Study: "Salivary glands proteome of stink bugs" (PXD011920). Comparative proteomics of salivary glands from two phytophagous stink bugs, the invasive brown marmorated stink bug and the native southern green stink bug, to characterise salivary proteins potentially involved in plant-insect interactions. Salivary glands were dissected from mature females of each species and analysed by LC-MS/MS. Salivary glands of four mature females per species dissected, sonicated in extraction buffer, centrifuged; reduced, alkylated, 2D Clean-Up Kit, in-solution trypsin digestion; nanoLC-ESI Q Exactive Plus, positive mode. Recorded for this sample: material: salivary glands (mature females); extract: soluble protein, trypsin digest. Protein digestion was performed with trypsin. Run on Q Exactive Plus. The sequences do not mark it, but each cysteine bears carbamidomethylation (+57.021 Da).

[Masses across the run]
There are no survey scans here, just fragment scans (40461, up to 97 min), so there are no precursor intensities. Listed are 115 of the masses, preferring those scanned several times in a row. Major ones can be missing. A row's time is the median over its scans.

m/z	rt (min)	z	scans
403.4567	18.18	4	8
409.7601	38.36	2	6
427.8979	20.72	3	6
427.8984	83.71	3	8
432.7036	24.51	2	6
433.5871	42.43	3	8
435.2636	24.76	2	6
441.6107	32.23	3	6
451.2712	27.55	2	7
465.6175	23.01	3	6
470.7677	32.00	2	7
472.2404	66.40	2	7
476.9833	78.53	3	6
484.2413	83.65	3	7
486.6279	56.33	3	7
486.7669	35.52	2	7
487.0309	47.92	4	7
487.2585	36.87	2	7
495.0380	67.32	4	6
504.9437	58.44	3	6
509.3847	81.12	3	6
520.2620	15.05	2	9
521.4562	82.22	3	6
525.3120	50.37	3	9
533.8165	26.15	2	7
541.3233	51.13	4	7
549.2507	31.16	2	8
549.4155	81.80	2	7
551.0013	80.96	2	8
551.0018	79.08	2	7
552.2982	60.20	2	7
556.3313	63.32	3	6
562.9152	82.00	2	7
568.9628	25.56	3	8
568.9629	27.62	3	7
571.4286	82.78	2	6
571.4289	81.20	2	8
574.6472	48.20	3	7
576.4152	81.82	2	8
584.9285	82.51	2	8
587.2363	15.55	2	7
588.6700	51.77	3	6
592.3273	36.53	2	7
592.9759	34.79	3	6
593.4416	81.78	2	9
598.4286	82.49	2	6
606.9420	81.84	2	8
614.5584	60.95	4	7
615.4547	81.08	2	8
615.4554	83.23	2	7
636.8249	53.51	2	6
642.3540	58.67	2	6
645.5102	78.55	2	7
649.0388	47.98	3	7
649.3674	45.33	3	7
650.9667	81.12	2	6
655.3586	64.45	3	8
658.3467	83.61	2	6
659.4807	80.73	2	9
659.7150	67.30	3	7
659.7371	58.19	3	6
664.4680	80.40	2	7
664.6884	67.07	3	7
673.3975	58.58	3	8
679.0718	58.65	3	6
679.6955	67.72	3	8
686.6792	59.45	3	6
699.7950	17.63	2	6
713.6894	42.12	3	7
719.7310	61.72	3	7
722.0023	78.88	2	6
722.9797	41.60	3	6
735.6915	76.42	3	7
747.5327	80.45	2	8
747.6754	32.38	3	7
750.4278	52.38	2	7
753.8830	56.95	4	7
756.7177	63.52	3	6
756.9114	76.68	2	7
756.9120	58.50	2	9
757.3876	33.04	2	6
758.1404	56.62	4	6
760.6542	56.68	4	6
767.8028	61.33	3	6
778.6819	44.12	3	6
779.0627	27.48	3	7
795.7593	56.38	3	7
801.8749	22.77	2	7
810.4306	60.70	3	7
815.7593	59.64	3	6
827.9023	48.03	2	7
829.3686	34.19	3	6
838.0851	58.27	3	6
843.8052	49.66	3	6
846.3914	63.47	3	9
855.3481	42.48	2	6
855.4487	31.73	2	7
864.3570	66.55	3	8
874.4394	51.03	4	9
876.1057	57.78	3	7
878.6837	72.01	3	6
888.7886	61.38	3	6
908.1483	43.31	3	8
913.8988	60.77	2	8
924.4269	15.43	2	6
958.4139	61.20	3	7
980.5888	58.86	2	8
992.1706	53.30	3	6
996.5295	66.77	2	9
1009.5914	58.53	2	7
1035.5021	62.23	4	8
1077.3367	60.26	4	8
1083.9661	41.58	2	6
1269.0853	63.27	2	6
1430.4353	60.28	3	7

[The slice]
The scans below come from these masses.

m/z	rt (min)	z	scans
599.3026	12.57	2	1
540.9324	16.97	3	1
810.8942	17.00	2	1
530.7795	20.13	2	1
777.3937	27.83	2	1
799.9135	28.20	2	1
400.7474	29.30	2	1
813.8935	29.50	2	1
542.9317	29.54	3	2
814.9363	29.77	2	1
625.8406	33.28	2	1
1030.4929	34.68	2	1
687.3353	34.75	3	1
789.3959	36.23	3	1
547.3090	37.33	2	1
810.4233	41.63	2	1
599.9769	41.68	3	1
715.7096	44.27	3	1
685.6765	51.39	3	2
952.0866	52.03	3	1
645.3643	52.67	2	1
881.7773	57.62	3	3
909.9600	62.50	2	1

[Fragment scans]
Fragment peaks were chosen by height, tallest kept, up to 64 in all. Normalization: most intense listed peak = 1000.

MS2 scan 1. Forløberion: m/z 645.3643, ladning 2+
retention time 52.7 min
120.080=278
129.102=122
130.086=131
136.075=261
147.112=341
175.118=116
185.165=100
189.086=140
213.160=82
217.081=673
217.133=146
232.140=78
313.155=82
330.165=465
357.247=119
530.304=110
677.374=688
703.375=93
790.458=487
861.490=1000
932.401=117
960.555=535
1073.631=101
ID: SEIVALFNALGR, probability 99%
Fragment assignments:
175.118,y1
232.140,y2
530.304,y5
677.374,y6
790.458,y7
861.490,y8
960.555,y9
1073.631,y10
217.081,b2
330.165,b3
189.086,a2
185.165,internal IV-CO
213.160,internal IV
120.080,immonium F

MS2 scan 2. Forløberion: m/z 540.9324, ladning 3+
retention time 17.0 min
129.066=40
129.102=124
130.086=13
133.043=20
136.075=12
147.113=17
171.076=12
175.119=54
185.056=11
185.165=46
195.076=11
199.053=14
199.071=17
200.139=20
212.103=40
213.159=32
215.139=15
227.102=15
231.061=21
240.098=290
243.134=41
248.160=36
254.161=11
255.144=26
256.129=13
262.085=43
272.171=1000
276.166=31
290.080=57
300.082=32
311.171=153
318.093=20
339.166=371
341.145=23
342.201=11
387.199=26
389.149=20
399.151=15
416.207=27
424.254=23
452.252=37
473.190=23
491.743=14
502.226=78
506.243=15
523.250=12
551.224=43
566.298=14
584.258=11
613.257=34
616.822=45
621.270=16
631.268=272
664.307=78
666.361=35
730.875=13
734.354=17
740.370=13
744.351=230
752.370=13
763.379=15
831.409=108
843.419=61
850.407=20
ID: CEVTTAKPLDEETK, probability 90%
Fragment assignments:
147.113,y1
248.160,y2
506.243,y4
621.270,y5
734.354,y6
831.409,y7
416.207,y7++
566.298,y10++
616.822,y11++
666.361,y12++
730.875,y13++
290.080,b2
389.149,b3
129.102,y1-H2O
130.086,y1-NH3
133.043,a1
262.085,a2

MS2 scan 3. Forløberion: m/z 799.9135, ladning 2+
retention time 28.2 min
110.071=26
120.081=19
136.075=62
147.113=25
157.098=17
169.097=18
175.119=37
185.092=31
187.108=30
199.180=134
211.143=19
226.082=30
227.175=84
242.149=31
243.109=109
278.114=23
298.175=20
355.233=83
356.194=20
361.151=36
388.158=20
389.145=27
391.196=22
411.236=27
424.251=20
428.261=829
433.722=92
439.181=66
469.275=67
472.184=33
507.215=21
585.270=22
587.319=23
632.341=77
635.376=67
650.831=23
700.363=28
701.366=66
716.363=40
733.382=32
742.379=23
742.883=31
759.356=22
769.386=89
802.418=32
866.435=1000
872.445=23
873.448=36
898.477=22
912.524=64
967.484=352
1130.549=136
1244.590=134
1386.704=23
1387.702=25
ID: LLQNYTPPEDPGVR, probability 99%
Fragment assignments:
175.119,y1
428.261,y4
769.386,y7
866.435,y8
433.722,y8++
967.484,y9
1130.549,y10
1244.590,y11
227.175,b2
355.233,b3
469.275,b4
632.341,b5
733.382,b6
411.236,y4-NH3
716.363,b6-NH3
199.180,a2
157.098,internal GV
242.149,internal LQ
243.109,internal QN
278.114,internal NY
356.194,internal LQN
439.181,internal PPED
136.075,immonium Y

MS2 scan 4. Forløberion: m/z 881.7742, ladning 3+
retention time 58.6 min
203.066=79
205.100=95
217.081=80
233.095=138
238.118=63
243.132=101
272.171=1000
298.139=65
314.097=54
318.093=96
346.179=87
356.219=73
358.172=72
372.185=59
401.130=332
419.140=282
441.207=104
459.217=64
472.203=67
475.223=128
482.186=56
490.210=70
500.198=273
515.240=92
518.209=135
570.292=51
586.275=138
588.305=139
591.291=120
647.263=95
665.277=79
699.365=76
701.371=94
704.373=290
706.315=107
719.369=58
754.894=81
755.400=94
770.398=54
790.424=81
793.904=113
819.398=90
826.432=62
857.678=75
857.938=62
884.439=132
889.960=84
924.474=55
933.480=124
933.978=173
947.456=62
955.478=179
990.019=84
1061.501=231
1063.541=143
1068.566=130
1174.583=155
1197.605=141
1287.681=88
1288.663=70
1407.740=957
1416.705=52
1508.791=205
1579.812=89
ID: no confident match

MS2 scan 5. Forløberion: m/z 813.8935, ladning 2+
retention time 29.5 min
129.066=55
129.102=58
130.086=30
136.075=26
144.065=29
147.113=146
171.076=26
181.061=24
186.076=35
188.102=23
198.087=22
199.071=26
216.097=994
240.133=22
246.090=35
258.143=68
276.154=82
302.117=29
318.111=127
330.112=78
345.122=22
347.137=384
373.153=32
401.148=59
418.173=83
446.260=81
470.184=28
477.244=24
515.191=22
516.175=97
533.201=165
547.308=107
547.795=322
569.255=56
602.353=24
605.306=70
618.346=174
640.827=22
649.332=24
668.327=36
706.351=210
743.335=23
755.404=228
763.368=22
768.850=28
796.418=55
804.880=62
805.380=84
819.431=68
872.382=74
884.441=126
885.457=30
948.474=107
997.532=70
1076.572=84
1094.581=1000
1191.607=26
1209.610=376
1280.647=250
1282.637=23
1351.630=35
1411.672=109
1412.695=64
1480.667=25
ID: TNMADPLEHATGLEK, probability 99%
Fragment assignments:
147.113,y1
276.154,y2
446.260,y4
547.308,y5
618.346,y6
755.404,y7
884.441,y8
997.532,y9
1094.581,y10
547.795,y10++
1209.610,y11
605.306,y11++
1280.647,y12
640.827,y12++
1411.672,y13
706.351,y13++
763.368,y14++
216.097,b2
347.137,b3
418.173,b4
533.201,b5
743.335,b7
872.382,b8
1351.630,b13
1480.667,b14
129.102,y1-H2O
130.086,y1-NH3
258.143,y2-H2O
1076.572,y10-H2O
1191.607,y11-H2O
198.087,b2-H2O
199.071,b2-NH3
330.112,b3-NH3
401.148,b4-NH3
515.191,b5-H2O
516.175,b5-NH3
188.102,a2
804.880,p-H2O++
805.380,p-NH3++
246.090,internal NM
318.111,internal MAD
477.244,internal PLEH
649.332,internal PLEHAT

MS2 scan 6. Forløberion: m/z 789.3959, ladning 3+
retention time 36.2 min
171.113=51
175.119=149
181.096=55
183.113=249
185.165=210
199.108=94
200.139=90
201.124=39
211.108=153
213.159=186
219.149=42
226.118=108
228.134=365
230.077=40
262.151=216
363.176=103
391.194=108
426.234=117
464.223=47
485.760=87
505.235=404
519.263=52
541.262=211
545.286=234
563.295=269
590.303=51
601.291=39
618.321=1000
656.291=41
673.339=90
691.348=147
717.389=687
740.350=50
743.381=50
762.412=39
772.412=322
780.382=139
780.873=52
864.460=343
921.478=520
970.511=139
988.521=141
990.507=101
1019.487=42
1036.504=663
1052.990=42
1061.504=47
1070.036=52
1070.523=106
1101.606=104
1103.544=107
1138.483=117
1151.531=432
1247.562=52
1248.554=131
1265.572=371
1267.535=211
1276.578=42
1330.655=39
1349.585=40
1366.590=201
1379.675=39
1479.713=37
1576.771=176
ID: LNPQHTVPTLDDNGFVLNESR, probability 95% or LNPQHTVPTLDNDGFVLNESR, probability 5%
Fragment assignments for the leading candidate:
175.119,y1
262.151,y2
391.194,y3
505.235,y4
618.321,y5
717.389,y6
864.460,y7
921.478,y8
1265.572,y11
1479.713,y13
740.350,y13++
1576.771,y14
1070.036,y19++
228.134,b2
590.303,b5
691.348,b6
988.521,b9
1101.606,b10
601.291,y5-NH3
1247.562,y11-H2O
1248.554,y11-NH3
1061.504,y19-NH3++
211.108,b2-NH3
673.339,b6-H2O
772.412,b7-H2O
970.511,b9-H2O
485.760,b9-H2O++
200.139,a2
171.113,internal PT-CO
181.096,internal PT-H2O
183.113,internal TV-H2O
185.165,internal VL-CO
199.108,internal PT
201.124,internal TV
213.159,internal VL
226.118,internal PQ
230.077,internal DN
363.176,internal PQH
464.223,internal PQHT
563.295,internal PQHTV
656.291,internal PTLDDN

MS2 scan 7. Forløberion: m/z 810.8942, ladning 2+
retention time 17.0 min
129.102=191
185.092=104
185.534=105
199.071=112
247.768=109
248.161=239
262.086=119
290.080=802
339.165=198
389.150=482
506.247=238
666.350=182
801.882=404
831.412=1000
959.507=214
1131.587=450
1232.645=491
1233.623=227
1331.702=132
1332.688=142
Same neutral mass as scan 2, in a different charge state and at about the same time. Shared peaks include that scan's b2, b3, y2, y4, y7 and y12++.
ID: CEVTTAKPLDEETK, probability 99%
Fragment assignments:
248.161,y2
506.247,y4
831.412,y7
959.507,y8
1131.587,y10
1232.645,y11
1331.702,y12
666.350,y12++
290.080,b2
389.150,b3
129.102,y1-H2O
262.086,a2
801.882,p-H2O++

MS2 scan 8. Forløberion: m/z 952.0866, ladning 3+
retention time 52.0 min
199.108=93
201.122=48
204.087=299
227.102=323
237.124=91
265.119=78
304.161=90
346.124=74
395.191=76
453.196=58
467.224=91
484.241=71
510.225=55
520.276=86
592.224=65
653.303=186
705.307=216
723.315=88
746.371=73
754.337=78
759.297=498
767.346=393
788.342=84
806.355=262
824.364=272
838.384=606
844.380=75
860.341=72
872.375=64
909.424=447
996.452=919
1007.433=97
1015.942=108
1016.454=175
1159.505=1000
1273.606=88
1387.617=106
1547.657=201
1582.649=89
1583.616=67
ID: TYTDELTPIDSACDIYSAANWYER, probability 99%
Fragment assignments:
304.161,y2
467.224,y3
653.303,y4
767.346,y5
838.384,y6
909.424,y7
996.452,y8
1159.505,y9
1387.617,y11
1547.657,y12
1015.942,y17++
265.119,b2
723.315,b6
824.364,b7
1582.649,b14
1007.433,y17-NH3++
592.224,b5-H2O
705.307,b6-H2O
806.355,b7-H2O
237.124,a2
199.108,internal TP
346.124,internal TDE
484.241,internal PIDSA

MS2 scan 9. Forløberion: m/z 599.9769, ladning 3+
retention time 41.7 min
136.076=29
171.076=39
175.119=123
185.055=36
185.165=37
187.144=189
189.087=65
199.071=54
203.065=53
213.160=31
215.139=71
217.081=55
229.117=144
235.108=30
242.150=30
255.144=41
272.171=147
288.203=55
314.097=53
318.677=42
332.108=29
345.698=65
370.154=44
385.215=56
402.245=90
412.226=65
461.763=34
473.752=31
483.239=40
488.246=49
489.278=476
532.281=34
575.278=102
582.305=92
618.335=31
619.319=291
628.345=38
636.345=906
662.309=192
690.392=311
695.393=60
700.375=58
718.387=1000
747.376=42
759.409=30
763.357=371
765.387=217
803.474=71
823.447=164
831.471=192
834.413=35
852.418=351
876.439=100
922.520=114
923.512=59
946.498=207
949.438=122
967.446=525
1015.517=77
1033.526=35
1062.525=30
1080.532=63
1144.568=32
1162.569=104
ID: LRDFSVIDSEFSNIR, probability 99%
Fragment assignments:
175.119,y1
288.203,y2
402.245,y3
489.278,y4
636.345,y5
318.677,y5++
765.387,y6
852.418,y7
967.446,y8
1080.532,y9
385.215,b3
619.319,b5
718.387,b6
831.471,b7
946.498,b8
473.752,b8++
1033.526,b9
1162.569,b10
618.335,y5-H2O
747.376,y6-H2O
834.413,y7-H2O
949.438,y8-H2O
1062.525,y9-H2O
700.375,b6-H2O
1015.517,b9-H2O
1144.568,b10-H2O
690.392,a6
803.474,a7
185.055,internal DS-H2O
185.165,internal VI-CO
189.087,internal SE-CO
199.071,internal SE-H2O
203.065,internal DS
213.160,internal VI
217.081,internal SE
229.117,internal ID
235.108,internal FS
314.097,internal DSE-H2O
332.108,internal DSE

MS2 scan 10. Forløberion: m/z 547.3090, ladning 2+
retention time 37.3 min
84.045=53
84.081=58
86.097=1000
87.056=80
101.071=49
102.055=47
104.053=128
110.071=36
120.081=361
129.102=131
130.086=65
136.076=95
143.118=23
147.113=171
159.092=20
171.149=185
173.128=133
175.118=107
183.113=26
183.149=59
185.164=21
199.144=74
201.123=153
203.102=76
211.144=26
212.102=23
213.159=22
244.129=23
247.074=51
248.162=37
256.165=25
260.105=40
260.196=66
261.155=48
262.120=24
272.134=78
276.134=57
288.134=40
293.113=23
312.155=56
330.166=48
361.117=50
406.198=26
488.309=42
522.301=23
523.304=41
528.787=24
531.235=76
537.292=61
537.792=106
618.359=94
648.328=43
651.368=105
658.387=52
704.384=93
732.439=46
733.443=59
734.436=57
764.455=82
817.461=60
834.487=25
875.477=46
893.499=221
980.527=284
ID: ISELYELVK, probability 98%
Fragment assignments:
147.113,y1
488.309,y4
651.368,y5
764.455,y6
893.499,y7
980.527,y8
201.123,b2
330.166,b3
129.102,y1-H2O
130.086,y1-NH3
875.477,y7-H2O
183.113,b2-H2O
312.155,b3-H2O
173.128,a2
185.164,internal LV-CO
213.159,internal LV
293.113,internal YE
406.198,internal ELY
84.045,immonium E-H2O
84.081,immonium K-NH3
86.097,immonium L/I
102.055,immonium E
136.076,immonium Y

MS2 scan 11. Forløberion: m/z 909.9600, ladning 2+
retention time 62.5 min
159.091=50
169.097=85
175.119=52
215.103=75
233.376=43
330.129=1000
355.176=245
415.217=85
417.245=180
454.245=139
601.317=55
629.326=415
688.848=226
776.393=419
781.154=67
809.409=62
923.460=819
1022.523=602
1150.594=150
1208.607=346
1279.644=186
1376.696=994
ID: VDDLPAWVFFPDIER, probability 99%
Fragment assignments:
175.119,y1
417.245,y3
629.326,y5
776.393,y6
923.460,y7
1022.523,y8
1208.607,y9
1279.644,y10
1376.696,y11
688.848,y11++
215.103,b2
330.129,b3
169.097,internal PA
355.176,internal PAW
454.245,internal PAWV
159.091,immonium W

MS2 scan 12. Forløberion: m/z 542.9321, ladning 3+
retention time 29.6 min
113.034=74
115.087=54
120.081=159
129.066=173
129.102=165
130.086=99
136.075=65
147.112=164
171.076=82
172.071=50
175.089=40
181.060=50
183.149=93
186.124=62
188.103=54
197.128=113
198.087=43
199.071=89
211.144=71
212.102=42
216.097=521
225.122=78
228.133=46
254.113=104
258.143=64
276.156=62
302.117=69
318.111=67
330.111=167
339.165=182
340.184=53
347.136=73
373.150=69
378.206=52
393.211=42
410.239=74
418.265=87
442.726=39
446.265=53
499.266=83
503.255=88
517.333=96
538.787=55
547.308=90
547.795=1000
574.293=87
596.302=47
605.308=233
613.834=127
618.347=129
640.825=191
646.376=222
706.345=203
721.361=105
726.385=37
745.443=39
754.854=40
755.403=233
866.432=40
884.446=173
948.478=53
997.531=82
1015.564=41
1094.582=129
The same neutral mass as scan 5, in a different charge state and at about the same time. The peaks in common include that scan's y7, y8, y9, y10, y10++, y11++, y12++ and y13++.
ID: TNMADPLEHATGLEK, probability 99%
Fragment assignments:
147.112,y1
276.156,y2
547.308,y5
618.347,y6
755.403,y7
378.206,y7++
884.446,y8
442.726,y8++
997.531,y9
499.266,y9++
1094.582,y10
547.795,y10++
605.308,y11++
640.825,y12++
706.345,y13++
216.097,b2
347.136,b3
129.102,y1-H2O
130.086,y1-NH3
258.143,y2-H2O
866.432,y8-H2O
538.787,y10-H2O++
596.302,y11-H2O++
754.854,y14-NH3++
198.087,b2-H2O
199.071,b2-NH3
330.111,b3-NH3
188.103,a2
183.149,internal PL-CO
211.144,internal PL
318.111,internal MAD
340.184,internal PLE

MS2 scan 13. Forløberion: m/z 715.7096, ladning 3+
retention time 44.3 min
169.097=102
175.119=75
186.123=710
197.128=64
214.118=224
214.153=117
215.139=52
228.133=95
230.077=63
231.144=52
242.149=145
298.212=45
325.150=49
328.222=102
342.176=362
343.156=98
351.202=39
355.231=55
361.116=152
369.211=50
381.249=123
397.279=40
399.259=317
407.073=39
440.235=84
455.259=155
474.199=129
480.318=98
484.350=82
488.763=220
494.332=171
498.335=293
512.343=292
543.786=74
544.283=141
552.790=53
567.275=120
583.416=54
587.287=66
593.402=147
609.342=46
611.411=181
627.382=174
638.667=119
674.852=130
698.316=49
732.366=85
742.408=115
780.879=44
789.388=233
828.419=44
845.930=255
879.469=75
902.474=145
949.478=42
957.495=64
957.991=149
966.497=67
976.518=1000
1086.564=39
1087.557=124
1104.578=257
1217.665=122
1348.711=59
ID: NVQLLNDMIQPHDEPILR, probability 99%
Fragment assignments:
175.119,y1
498.335,y4
627.382,y5
742.408,y6
879.469,y7
440.235,y7++
976.518,y8
488.763,y8++
1104.578,y9
552.790,y9++
1217.665,y10
1348.711,y11
674.852,y11++
732.366,y12++
789.388,y13++
845.930,y14++
902.474,y15++
966.497,y16++
214.118,b2
342.176,b3
455.259,b4
1086.564,y9-H2O
1087.557,y9-NH3
543.786,y9-H2O++
544.283,y9-NH3++
780.879,y13-NH3++
957.495,y16-H2O++
957.991,y16-NH3++
325.150,b3-NH3
186.123,a2
214.153,internal QL-CO
228.133,internal VQ
230.077,internal ND
242.149,internal QL
355.231,internal QLL
361.116,internal NDM
474.199,internal LNDM

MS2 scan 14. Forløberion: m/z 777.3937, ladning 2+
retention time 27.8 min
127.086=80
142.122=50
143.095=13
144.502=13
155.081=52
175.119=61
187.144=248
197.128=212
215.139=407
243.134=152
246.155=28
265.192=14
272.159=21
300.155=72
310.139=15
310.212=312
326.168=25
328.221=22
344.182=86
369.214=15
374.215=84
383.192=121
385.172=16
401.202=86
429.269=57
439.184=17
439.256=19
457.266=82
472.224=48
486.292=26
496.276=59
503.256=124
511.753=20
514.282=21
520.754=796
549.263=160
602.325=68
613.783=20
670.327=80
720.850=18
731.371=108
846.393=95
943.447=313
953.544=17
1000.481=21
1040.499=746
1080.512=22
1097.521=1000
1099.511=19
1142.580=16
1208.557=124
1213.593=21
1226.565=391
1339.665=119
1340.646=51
ID: ITIEGPPDEVEQAR, probability 99%
Fragment assignments:
175.119,y1
246.155,y2
374.215,y3
503.256,y4
602.325,y5
731.371,y6
846.393,y7
943.447,y8
472.224,y8++
1040.499,y9
520.754,y9++
1097.521,y10
549.263,y10++
1226.565,y11
613.783,y11++
670.327,y12++
720.850,y13++
215.139,b2
328.221,b3
457.266,b4
514.282,b5
511.753,y9-H2O++
1208.557,y11-H2O
197.128,b2-H2O
310.212,b3-H2O
439.256,b4-H2O
496.276,b5-H2O
187.144,a2
429.269,a4
486.292,a5
127.086,internal GP-CO
155.081,internal GP
243.134,internal IE
300.155,internal IEG
310.139,internal PPD
326.168,internal TIE-H2O
344.182,internal TIE
401.202,internal TIEG
439.184,internal PPDE

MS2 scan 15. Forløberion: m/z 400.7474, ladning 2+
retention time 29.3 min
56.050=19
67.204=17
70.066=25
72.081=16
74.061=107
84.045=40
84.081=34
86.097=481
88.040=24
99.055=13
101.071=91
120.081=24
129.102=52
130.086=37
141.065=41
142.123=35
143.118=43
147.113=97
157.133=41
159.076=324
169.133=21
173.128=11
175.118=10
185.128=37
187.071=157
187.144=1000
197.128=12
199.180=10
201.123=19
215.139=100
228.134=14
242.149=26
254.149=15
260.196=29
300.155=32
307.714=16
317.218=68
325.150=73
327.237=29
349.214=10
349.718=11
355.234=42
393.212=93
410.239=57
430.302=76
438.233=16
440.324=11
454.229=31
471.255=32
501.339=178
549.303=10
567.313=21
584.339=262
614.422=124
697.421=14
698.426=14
ID: DALALGIK, probability 99%
Fragment assignments:
147.113,y1
260.196,y2
317.218,y3
430.302,y4
501.339,y5
614.422,y6
307.714,y6++
187.071,b2
300.155,b3
129.102,y1-H2O
130.086,y1-NH3
88.040,a1
159.076,a2
242.149,internal ALG
355.234,internal LALG
84.081,immonium K-NH3
86.097,immonium L/I

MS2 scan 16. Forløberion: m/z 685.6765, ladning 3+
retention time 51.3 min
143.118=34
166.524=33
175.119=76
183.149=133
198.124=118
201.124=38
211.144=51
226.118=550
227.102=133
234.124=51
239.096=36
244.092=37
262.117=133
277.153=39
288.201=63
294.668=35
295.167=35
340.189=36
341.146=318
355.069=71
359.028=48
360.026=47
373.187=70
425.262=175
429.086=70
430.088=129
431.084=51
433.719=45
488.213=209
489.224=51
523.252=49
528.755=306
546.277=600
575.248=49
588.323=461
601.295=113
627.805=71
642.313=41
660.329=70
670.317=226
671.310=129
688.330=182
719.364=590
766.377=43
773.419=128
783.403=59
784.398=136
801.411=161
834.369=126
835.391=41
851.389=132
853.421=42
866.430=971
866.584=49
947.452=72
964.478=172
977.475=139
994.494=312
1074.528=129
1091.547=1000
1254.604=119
ID: LPENFSLYPQFMYHLR, probability 98%
Fragment assignments:
175.119,y1
288.201,y2
425.262,y3
588.323,y4
294.668,y4++
719.364,y5
866.430,y6
433.719,y6++
994.494,y7
1091.547,y8
546.277,y8++
1254.604,y9
627.805,y9++
211.144,b2
340.189,b3
601.295,b5
688.330,b6
801.411,b7
964.478,b8
977.475,y7-NH3
1074.528,y8-NH3
670.317,b6-H2O
671.310,b6-NH3
783.403,b7-H2O
784.398,b7-NH3
947.452,b8-NH3
183.149,a2
660.329,a6
773.419,a7
198.124,internal PQ-CO
201.124,internal SL
226.118,internal PQ
227.102,internal PE
234.124,internal NF-CO
244.092,internal EN
262.117,internal NF
277.153,internal LY
341.146,internal PEN
373.187,internal PQF
488.213,internal PENF
575.248,internal PENFS

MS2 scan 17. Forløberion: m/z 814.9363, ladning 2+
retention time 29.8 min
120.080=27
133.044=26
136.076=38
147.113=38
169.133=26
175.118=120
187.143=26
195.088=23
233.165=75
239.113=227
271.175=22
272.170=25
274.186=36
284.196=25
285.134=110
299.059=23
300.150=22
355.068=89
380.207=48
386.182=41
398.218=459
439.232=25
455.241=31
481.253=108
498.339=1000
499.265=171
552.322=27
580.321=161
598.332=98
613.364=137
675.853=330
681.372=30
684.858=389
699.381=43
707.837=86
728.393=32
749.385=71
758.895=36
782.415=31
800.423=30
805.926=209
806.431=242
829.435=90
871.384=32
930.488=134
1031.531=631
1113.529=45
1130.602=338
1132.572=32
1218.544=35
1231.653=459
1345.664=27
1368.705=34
ID: IFHTVTTTDDPIIR, probability 99%
Fragment assignments:
175.118,y1
498.339,y4
613.364,y5
728.393,y6
829.435,y7
930.488,y8
1031.531,y9
1130.602,y10
1231.653,y11
1368.705,y12
684.858,y12++
398.218,b3
499.265,b4
598.332,b5
699.381,b6
800.423,b7
271.175,y2-NH3
675.853,y12-H2O++
749.385,y13-H2O++
380.207,b3-H2O
481.253,b4-H2O
580.321,b5-H2O
681.372,b6-H2O
782.415,b7-H2O
1113.529,b10-H2O
233.165,a2
805.926,p-H2O++
239.113,internal HT
285.134,internal FH
386.182,internal FHT
439.232,internal HTVT
120.080,immonium F
806.431,p-H2O++ M+1

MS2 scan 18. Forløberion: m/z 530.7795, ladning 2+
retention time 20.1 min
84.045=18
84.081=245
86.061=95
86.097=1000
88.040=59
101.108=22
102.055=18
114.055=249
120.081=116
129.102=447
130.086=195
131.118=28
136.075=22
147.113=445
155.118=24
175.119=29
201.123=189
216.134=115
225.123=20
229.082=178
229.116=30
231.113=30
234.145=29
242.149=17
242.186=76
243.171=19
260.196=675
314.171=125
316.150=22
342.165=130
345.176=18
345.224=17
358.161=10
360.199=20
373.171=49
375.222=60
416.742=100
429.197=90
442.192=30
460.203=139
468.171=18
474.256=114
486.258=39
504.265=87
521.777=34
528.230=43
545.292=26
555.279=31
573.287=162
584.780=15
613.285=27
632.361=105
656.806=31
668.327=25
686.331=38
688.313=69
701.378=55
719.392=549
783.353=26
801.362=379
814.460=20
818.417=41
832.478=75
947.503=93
ID: [Acetyl]-ADISKEDLK, probability 99%
Fragment assignments:
147.113,y1
260.196,y2
375.222,y3
504.265,y4
632.361,y5
719.392,y6
360.199,y6++
832.478,y7
416.742,y7++
947.503,y8
474.256,y8++
114.055,b1
229.082,b2
342.165,b3
429.197,b4
686.331,b6
801.362,b7
129.102,y1-H2O
130.086,y1-NH3
242.186,y2-H2O
243.171,y2-NH3
486.258,y4-H2O
701.378,y6-H2O
814.460,y7-H2O
668.327,b6-H2O
783.353,b7-H2O
86.061,a1
314.171,a3
521.777,p-H2O++
201.123,internal IS
216.134,internal SK
229.116,internal DI
316.150,internal DIS
345.176,internal SKE
358.161,internal EDL
373.171,internal KED
460.203,internal SKED
84.045,immonium E-H2O
84.081,immonium K-NH3
86.097,immonium L/I
88.040,immonium D
101.108,immonium K
102.055,immonium E

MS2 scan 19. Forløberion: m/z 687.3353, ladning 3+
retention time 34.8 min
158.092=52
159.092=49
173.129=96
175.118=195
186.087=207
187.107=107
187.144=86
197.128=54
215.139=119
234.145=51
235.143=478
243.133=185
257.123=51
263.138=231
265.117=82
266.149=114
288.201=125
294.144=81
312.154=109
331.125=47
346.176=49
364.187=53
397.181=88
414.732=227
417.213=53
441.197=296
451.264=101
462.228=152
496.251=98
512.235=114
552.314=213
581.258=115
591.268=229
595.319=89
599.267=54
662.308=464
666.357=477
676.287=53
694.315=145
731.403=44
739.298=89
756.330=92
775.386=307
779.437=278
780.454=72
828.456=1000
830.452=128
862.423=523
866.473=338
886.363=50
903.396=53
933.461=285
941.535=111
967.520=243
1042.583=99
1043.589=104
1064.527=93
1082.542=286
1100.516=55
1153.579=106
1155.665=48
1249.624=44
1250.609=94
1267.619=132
ID: VYTAGSDVNADTSLNTYIR, probability 99%
Fragment assignments:
175.118,y1
288.201,y2
451.264,y3
552.314,y4
666.357,y5
779.437,y6
866.473,y7
967.520,y8
1082.542,y9
1153.579,y10
1267.619,y11
263.138,b2
364.187,b3
158.092,y1-NH3
1064.527,y9-H2O
1249.624,y11-H2O
1250.609,y11-NH3
346.176,b3-H2O
417.213,b4-H2O
676.287,b7-H2O
235.143,a2
331.125,internal AGSD

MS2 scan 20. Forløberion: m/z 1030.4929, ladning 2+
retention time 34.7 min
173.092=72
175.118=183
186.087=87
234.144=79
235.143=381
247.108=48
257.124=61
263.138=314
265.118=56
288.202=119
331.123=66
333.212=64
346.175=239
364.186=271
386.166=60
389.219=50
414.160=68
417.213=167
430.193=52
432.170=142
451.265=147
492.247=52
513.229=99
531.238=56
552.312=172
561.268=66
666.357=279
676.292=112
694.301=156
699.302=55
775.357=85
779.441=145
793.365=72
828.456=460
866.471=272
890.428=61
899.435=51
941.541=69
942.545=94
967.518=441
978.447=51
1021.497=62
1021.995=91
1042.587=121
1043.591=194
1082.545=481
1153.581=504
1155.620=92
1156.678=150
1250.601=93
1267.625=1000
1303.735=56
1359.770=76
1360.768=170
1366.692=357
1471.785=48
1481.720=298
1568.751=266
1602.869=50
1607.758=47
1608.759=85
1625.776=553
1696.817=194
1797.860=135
The same neutral mass as scan 19, at another charge and at about the same time. Recurring here: scan 19's y4, y5, y6, y7, y8, y9, y10 and y11.
ID: VYTAGSDVNADTSLNTYIR, probability 90%
Fragment assignments:
175.118,y1
288.202,y2
451.265,y3
552.312,y4
666.357,y5
779.441,y6
866.471,y7
967.518,y8
1082.545,y9
1153.581,y10
1267.625,y11
1366.692,y12
1481.720,y13
1568.751,y14
1625.776,y15
1696.817,y16
1797.860,y17
899.435,y17++
263.138,b2
364.186,b3
492.247,b5
694.301,b7
793.365,b8
978.447,b10
1250.601,y11-NH3
1607.758,y15-H2O
1608.759,y15-NH3
890.428,y17-H2O++
346.175,b3-H2O
417.213,b4-H2O
561.268,b6-H2O
676.292,b7-H2O
775.357,b8-H2O
235.143,a2
1021.497,p-H2O++
173.092,internal TA
186.087,internal NA
247.108,internal YT-H2O
265.118,internal YT
331.123,internal AGSD
1021.995,p-H2O++ M+1

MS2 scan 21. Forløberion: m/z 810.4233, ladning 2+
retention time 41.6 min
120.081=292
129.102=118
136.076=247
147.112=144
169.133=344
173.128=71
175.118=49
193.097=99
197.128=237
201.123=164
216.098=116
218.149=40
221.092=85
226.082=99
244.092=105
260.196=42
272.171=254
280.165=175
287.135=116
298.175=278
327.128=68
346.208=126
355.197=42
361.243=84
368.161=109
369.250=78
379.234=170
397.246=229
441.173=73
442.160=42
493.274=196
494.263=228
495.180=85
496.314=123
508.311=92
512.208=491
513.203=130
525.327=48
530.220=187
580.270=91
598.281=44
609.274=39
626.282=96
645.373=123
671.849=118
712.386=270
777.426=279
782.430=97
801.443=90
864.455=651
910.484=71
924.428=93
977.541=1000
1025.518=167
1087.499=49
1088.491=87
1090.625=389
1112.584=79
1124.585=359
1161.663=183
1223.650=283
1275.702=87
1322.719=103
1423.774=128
ID: ENTNAILSGNIFGAAK, probability 99%
Fragment assignments:
147.112,y1
218.149,y2
346.208,y4
493.274,y5
777.426,y8
864.455,y9
977.541,y10
1090.625,y11
1161.663,y12
1275.702,y13
244.092,b2
530.220,b5
129.102,y1-H2O
201.123,y2-NH3
226.082,b2-H2O
327.128,b3-H2O
441.173,b4-H2O
442.160,b4-NH3
512.208,b5-H2O
626.282,b6-NH3
216.098,a2
287.135,internal TNA
120.081,immonium F

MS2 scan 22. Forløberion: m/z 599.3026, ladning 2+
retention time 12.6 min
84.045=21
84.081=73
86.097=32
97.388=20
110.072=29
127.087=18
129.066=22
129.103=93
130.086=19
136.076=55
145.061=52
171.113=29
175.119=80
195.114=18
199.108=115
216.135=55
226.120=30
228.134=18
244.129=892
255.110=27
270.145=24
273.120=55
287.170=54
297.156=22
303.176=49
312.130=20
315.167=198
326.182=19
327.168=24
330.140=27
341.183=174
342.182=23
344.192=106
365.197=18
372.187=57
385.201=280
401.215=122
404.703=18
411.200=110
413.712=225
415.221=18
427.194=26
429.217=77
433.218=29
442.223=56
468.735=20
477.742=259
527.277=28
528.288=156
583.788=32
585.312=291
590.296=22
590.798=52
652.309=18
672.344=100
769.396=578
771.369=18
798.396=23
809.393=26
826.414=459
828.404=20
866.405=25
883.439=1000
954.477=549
ID: SGVAGGPSGPQQR, probability 99%
Fragment assignments:
175.119,y1
303.176,y2
528.288,y4
585.312,y5
672.344,y6
769.396,y7
385.201,y7++
826.414,y8
413.712,y8++
883.439,y9
442.223,y9++
954.477,y10
477.742,y10++
527.277,y11++
145.061,b2
244.129,b3
315.167,b4
372.187,b5
809.393,y8-NH3
404.703,y8-H2O++
866.405,y9-NH3
433.218,y9-H2O++
468.735,y10-H2O++
226.120,b3-H2O
297.156,b4-H2O
411.200,b6-H2O
652.309,b9-H2O
216.135,a3
287.170,a4
344.192,a5
590.296,p-H2O++
129.066,internal AG
171.113,internal VA
228.134,internal GVA
84.045,immonium Q-NH3

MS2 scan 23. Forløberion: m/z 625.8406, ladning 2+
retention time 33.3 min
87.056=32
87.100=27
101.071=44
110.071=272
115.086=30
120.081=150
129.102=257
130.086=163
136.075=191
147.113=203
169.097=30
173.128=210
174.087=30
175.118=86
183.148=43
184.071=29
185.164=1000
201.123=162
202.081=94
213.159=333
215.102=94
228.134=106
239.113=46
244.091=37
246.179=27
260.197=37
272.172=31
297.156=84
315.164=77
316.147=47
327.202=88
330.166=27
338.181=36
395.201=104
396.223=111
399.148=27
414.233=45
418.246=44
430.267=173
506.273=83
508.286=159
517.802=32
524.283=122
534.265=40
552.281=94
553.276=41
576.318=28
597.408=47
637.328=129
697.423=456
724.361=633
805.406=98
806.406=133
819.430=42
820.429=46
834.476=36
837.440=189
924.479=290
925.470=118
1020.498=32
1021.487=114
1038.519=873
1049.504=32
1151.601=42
ID: VINSLSELGYR, probability 99%
Fragment assignments:
175.118,y1
338.181,y2
395.201,y3
508.286,y4
637.328,y5
724.361,y6
837.440,y7
924.479,y8
1038.519,y9
1151.601,y10
213.159,b2
327.202,b3
414.233,b4
819.430,y7-H2O
1021.487,y9-NH3
396.223,b4-H2O
185.164,a2
173.128,internal SL-CO
174.087,internal NS-CO
184.071,internal NS-H2O
201.123,internal SL
202.081,internal NS
228.134,internal IN
297.156,internal INS-H2O
315.164,internal INS
330.166,internal LSE
87.056,immonium N
136.075,immonium Y

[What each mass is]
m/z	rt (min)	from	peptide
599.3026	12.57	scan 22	SGVAGGPSGPQQR
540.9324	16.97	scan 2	CEVTTAKPLDEETK
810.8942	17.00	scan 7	CEVTTAKPLDEETK
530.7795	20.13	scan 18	[Acetyl]-ADISKEDLK
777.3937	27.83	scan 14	ITIEGPPDEVEQAR
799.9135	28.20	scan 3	LLQNYTPPEDPGVR
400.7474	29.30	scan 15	DALALGIK
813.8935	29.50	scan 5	TNMADPLEHATGLEK
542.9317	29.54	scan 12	TNMADPLEHATGLEK
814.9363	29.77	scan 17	IFHTVTTTDDPIIR
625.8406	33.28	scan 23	VINSLSELGYR
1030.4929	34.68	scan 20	VYTAGSDVNADTSLNTYIR
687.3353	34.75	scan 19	VYTAGSDVNADTSLNTYIR
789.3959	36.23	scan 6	LNPQHTVPTLDDNGFVLNESR
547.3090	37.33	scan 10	ISELYELVK
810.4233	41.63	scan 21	ENTNAILSGNIFGAAK
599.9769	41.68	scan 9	LRDFSVIDSEFSNIR
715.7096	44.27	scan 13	NVQLLNDMIQPHDEPILR
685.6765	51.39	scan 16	LPENFSLYPQFMYHLR
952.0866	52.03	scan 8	TYTDELTPIDSACDIYSAANWYER
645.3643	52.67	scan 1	SEIVALFNALGR
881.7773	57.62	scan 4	unassigned
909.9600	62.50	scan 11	VDDLPAWVFFPDIER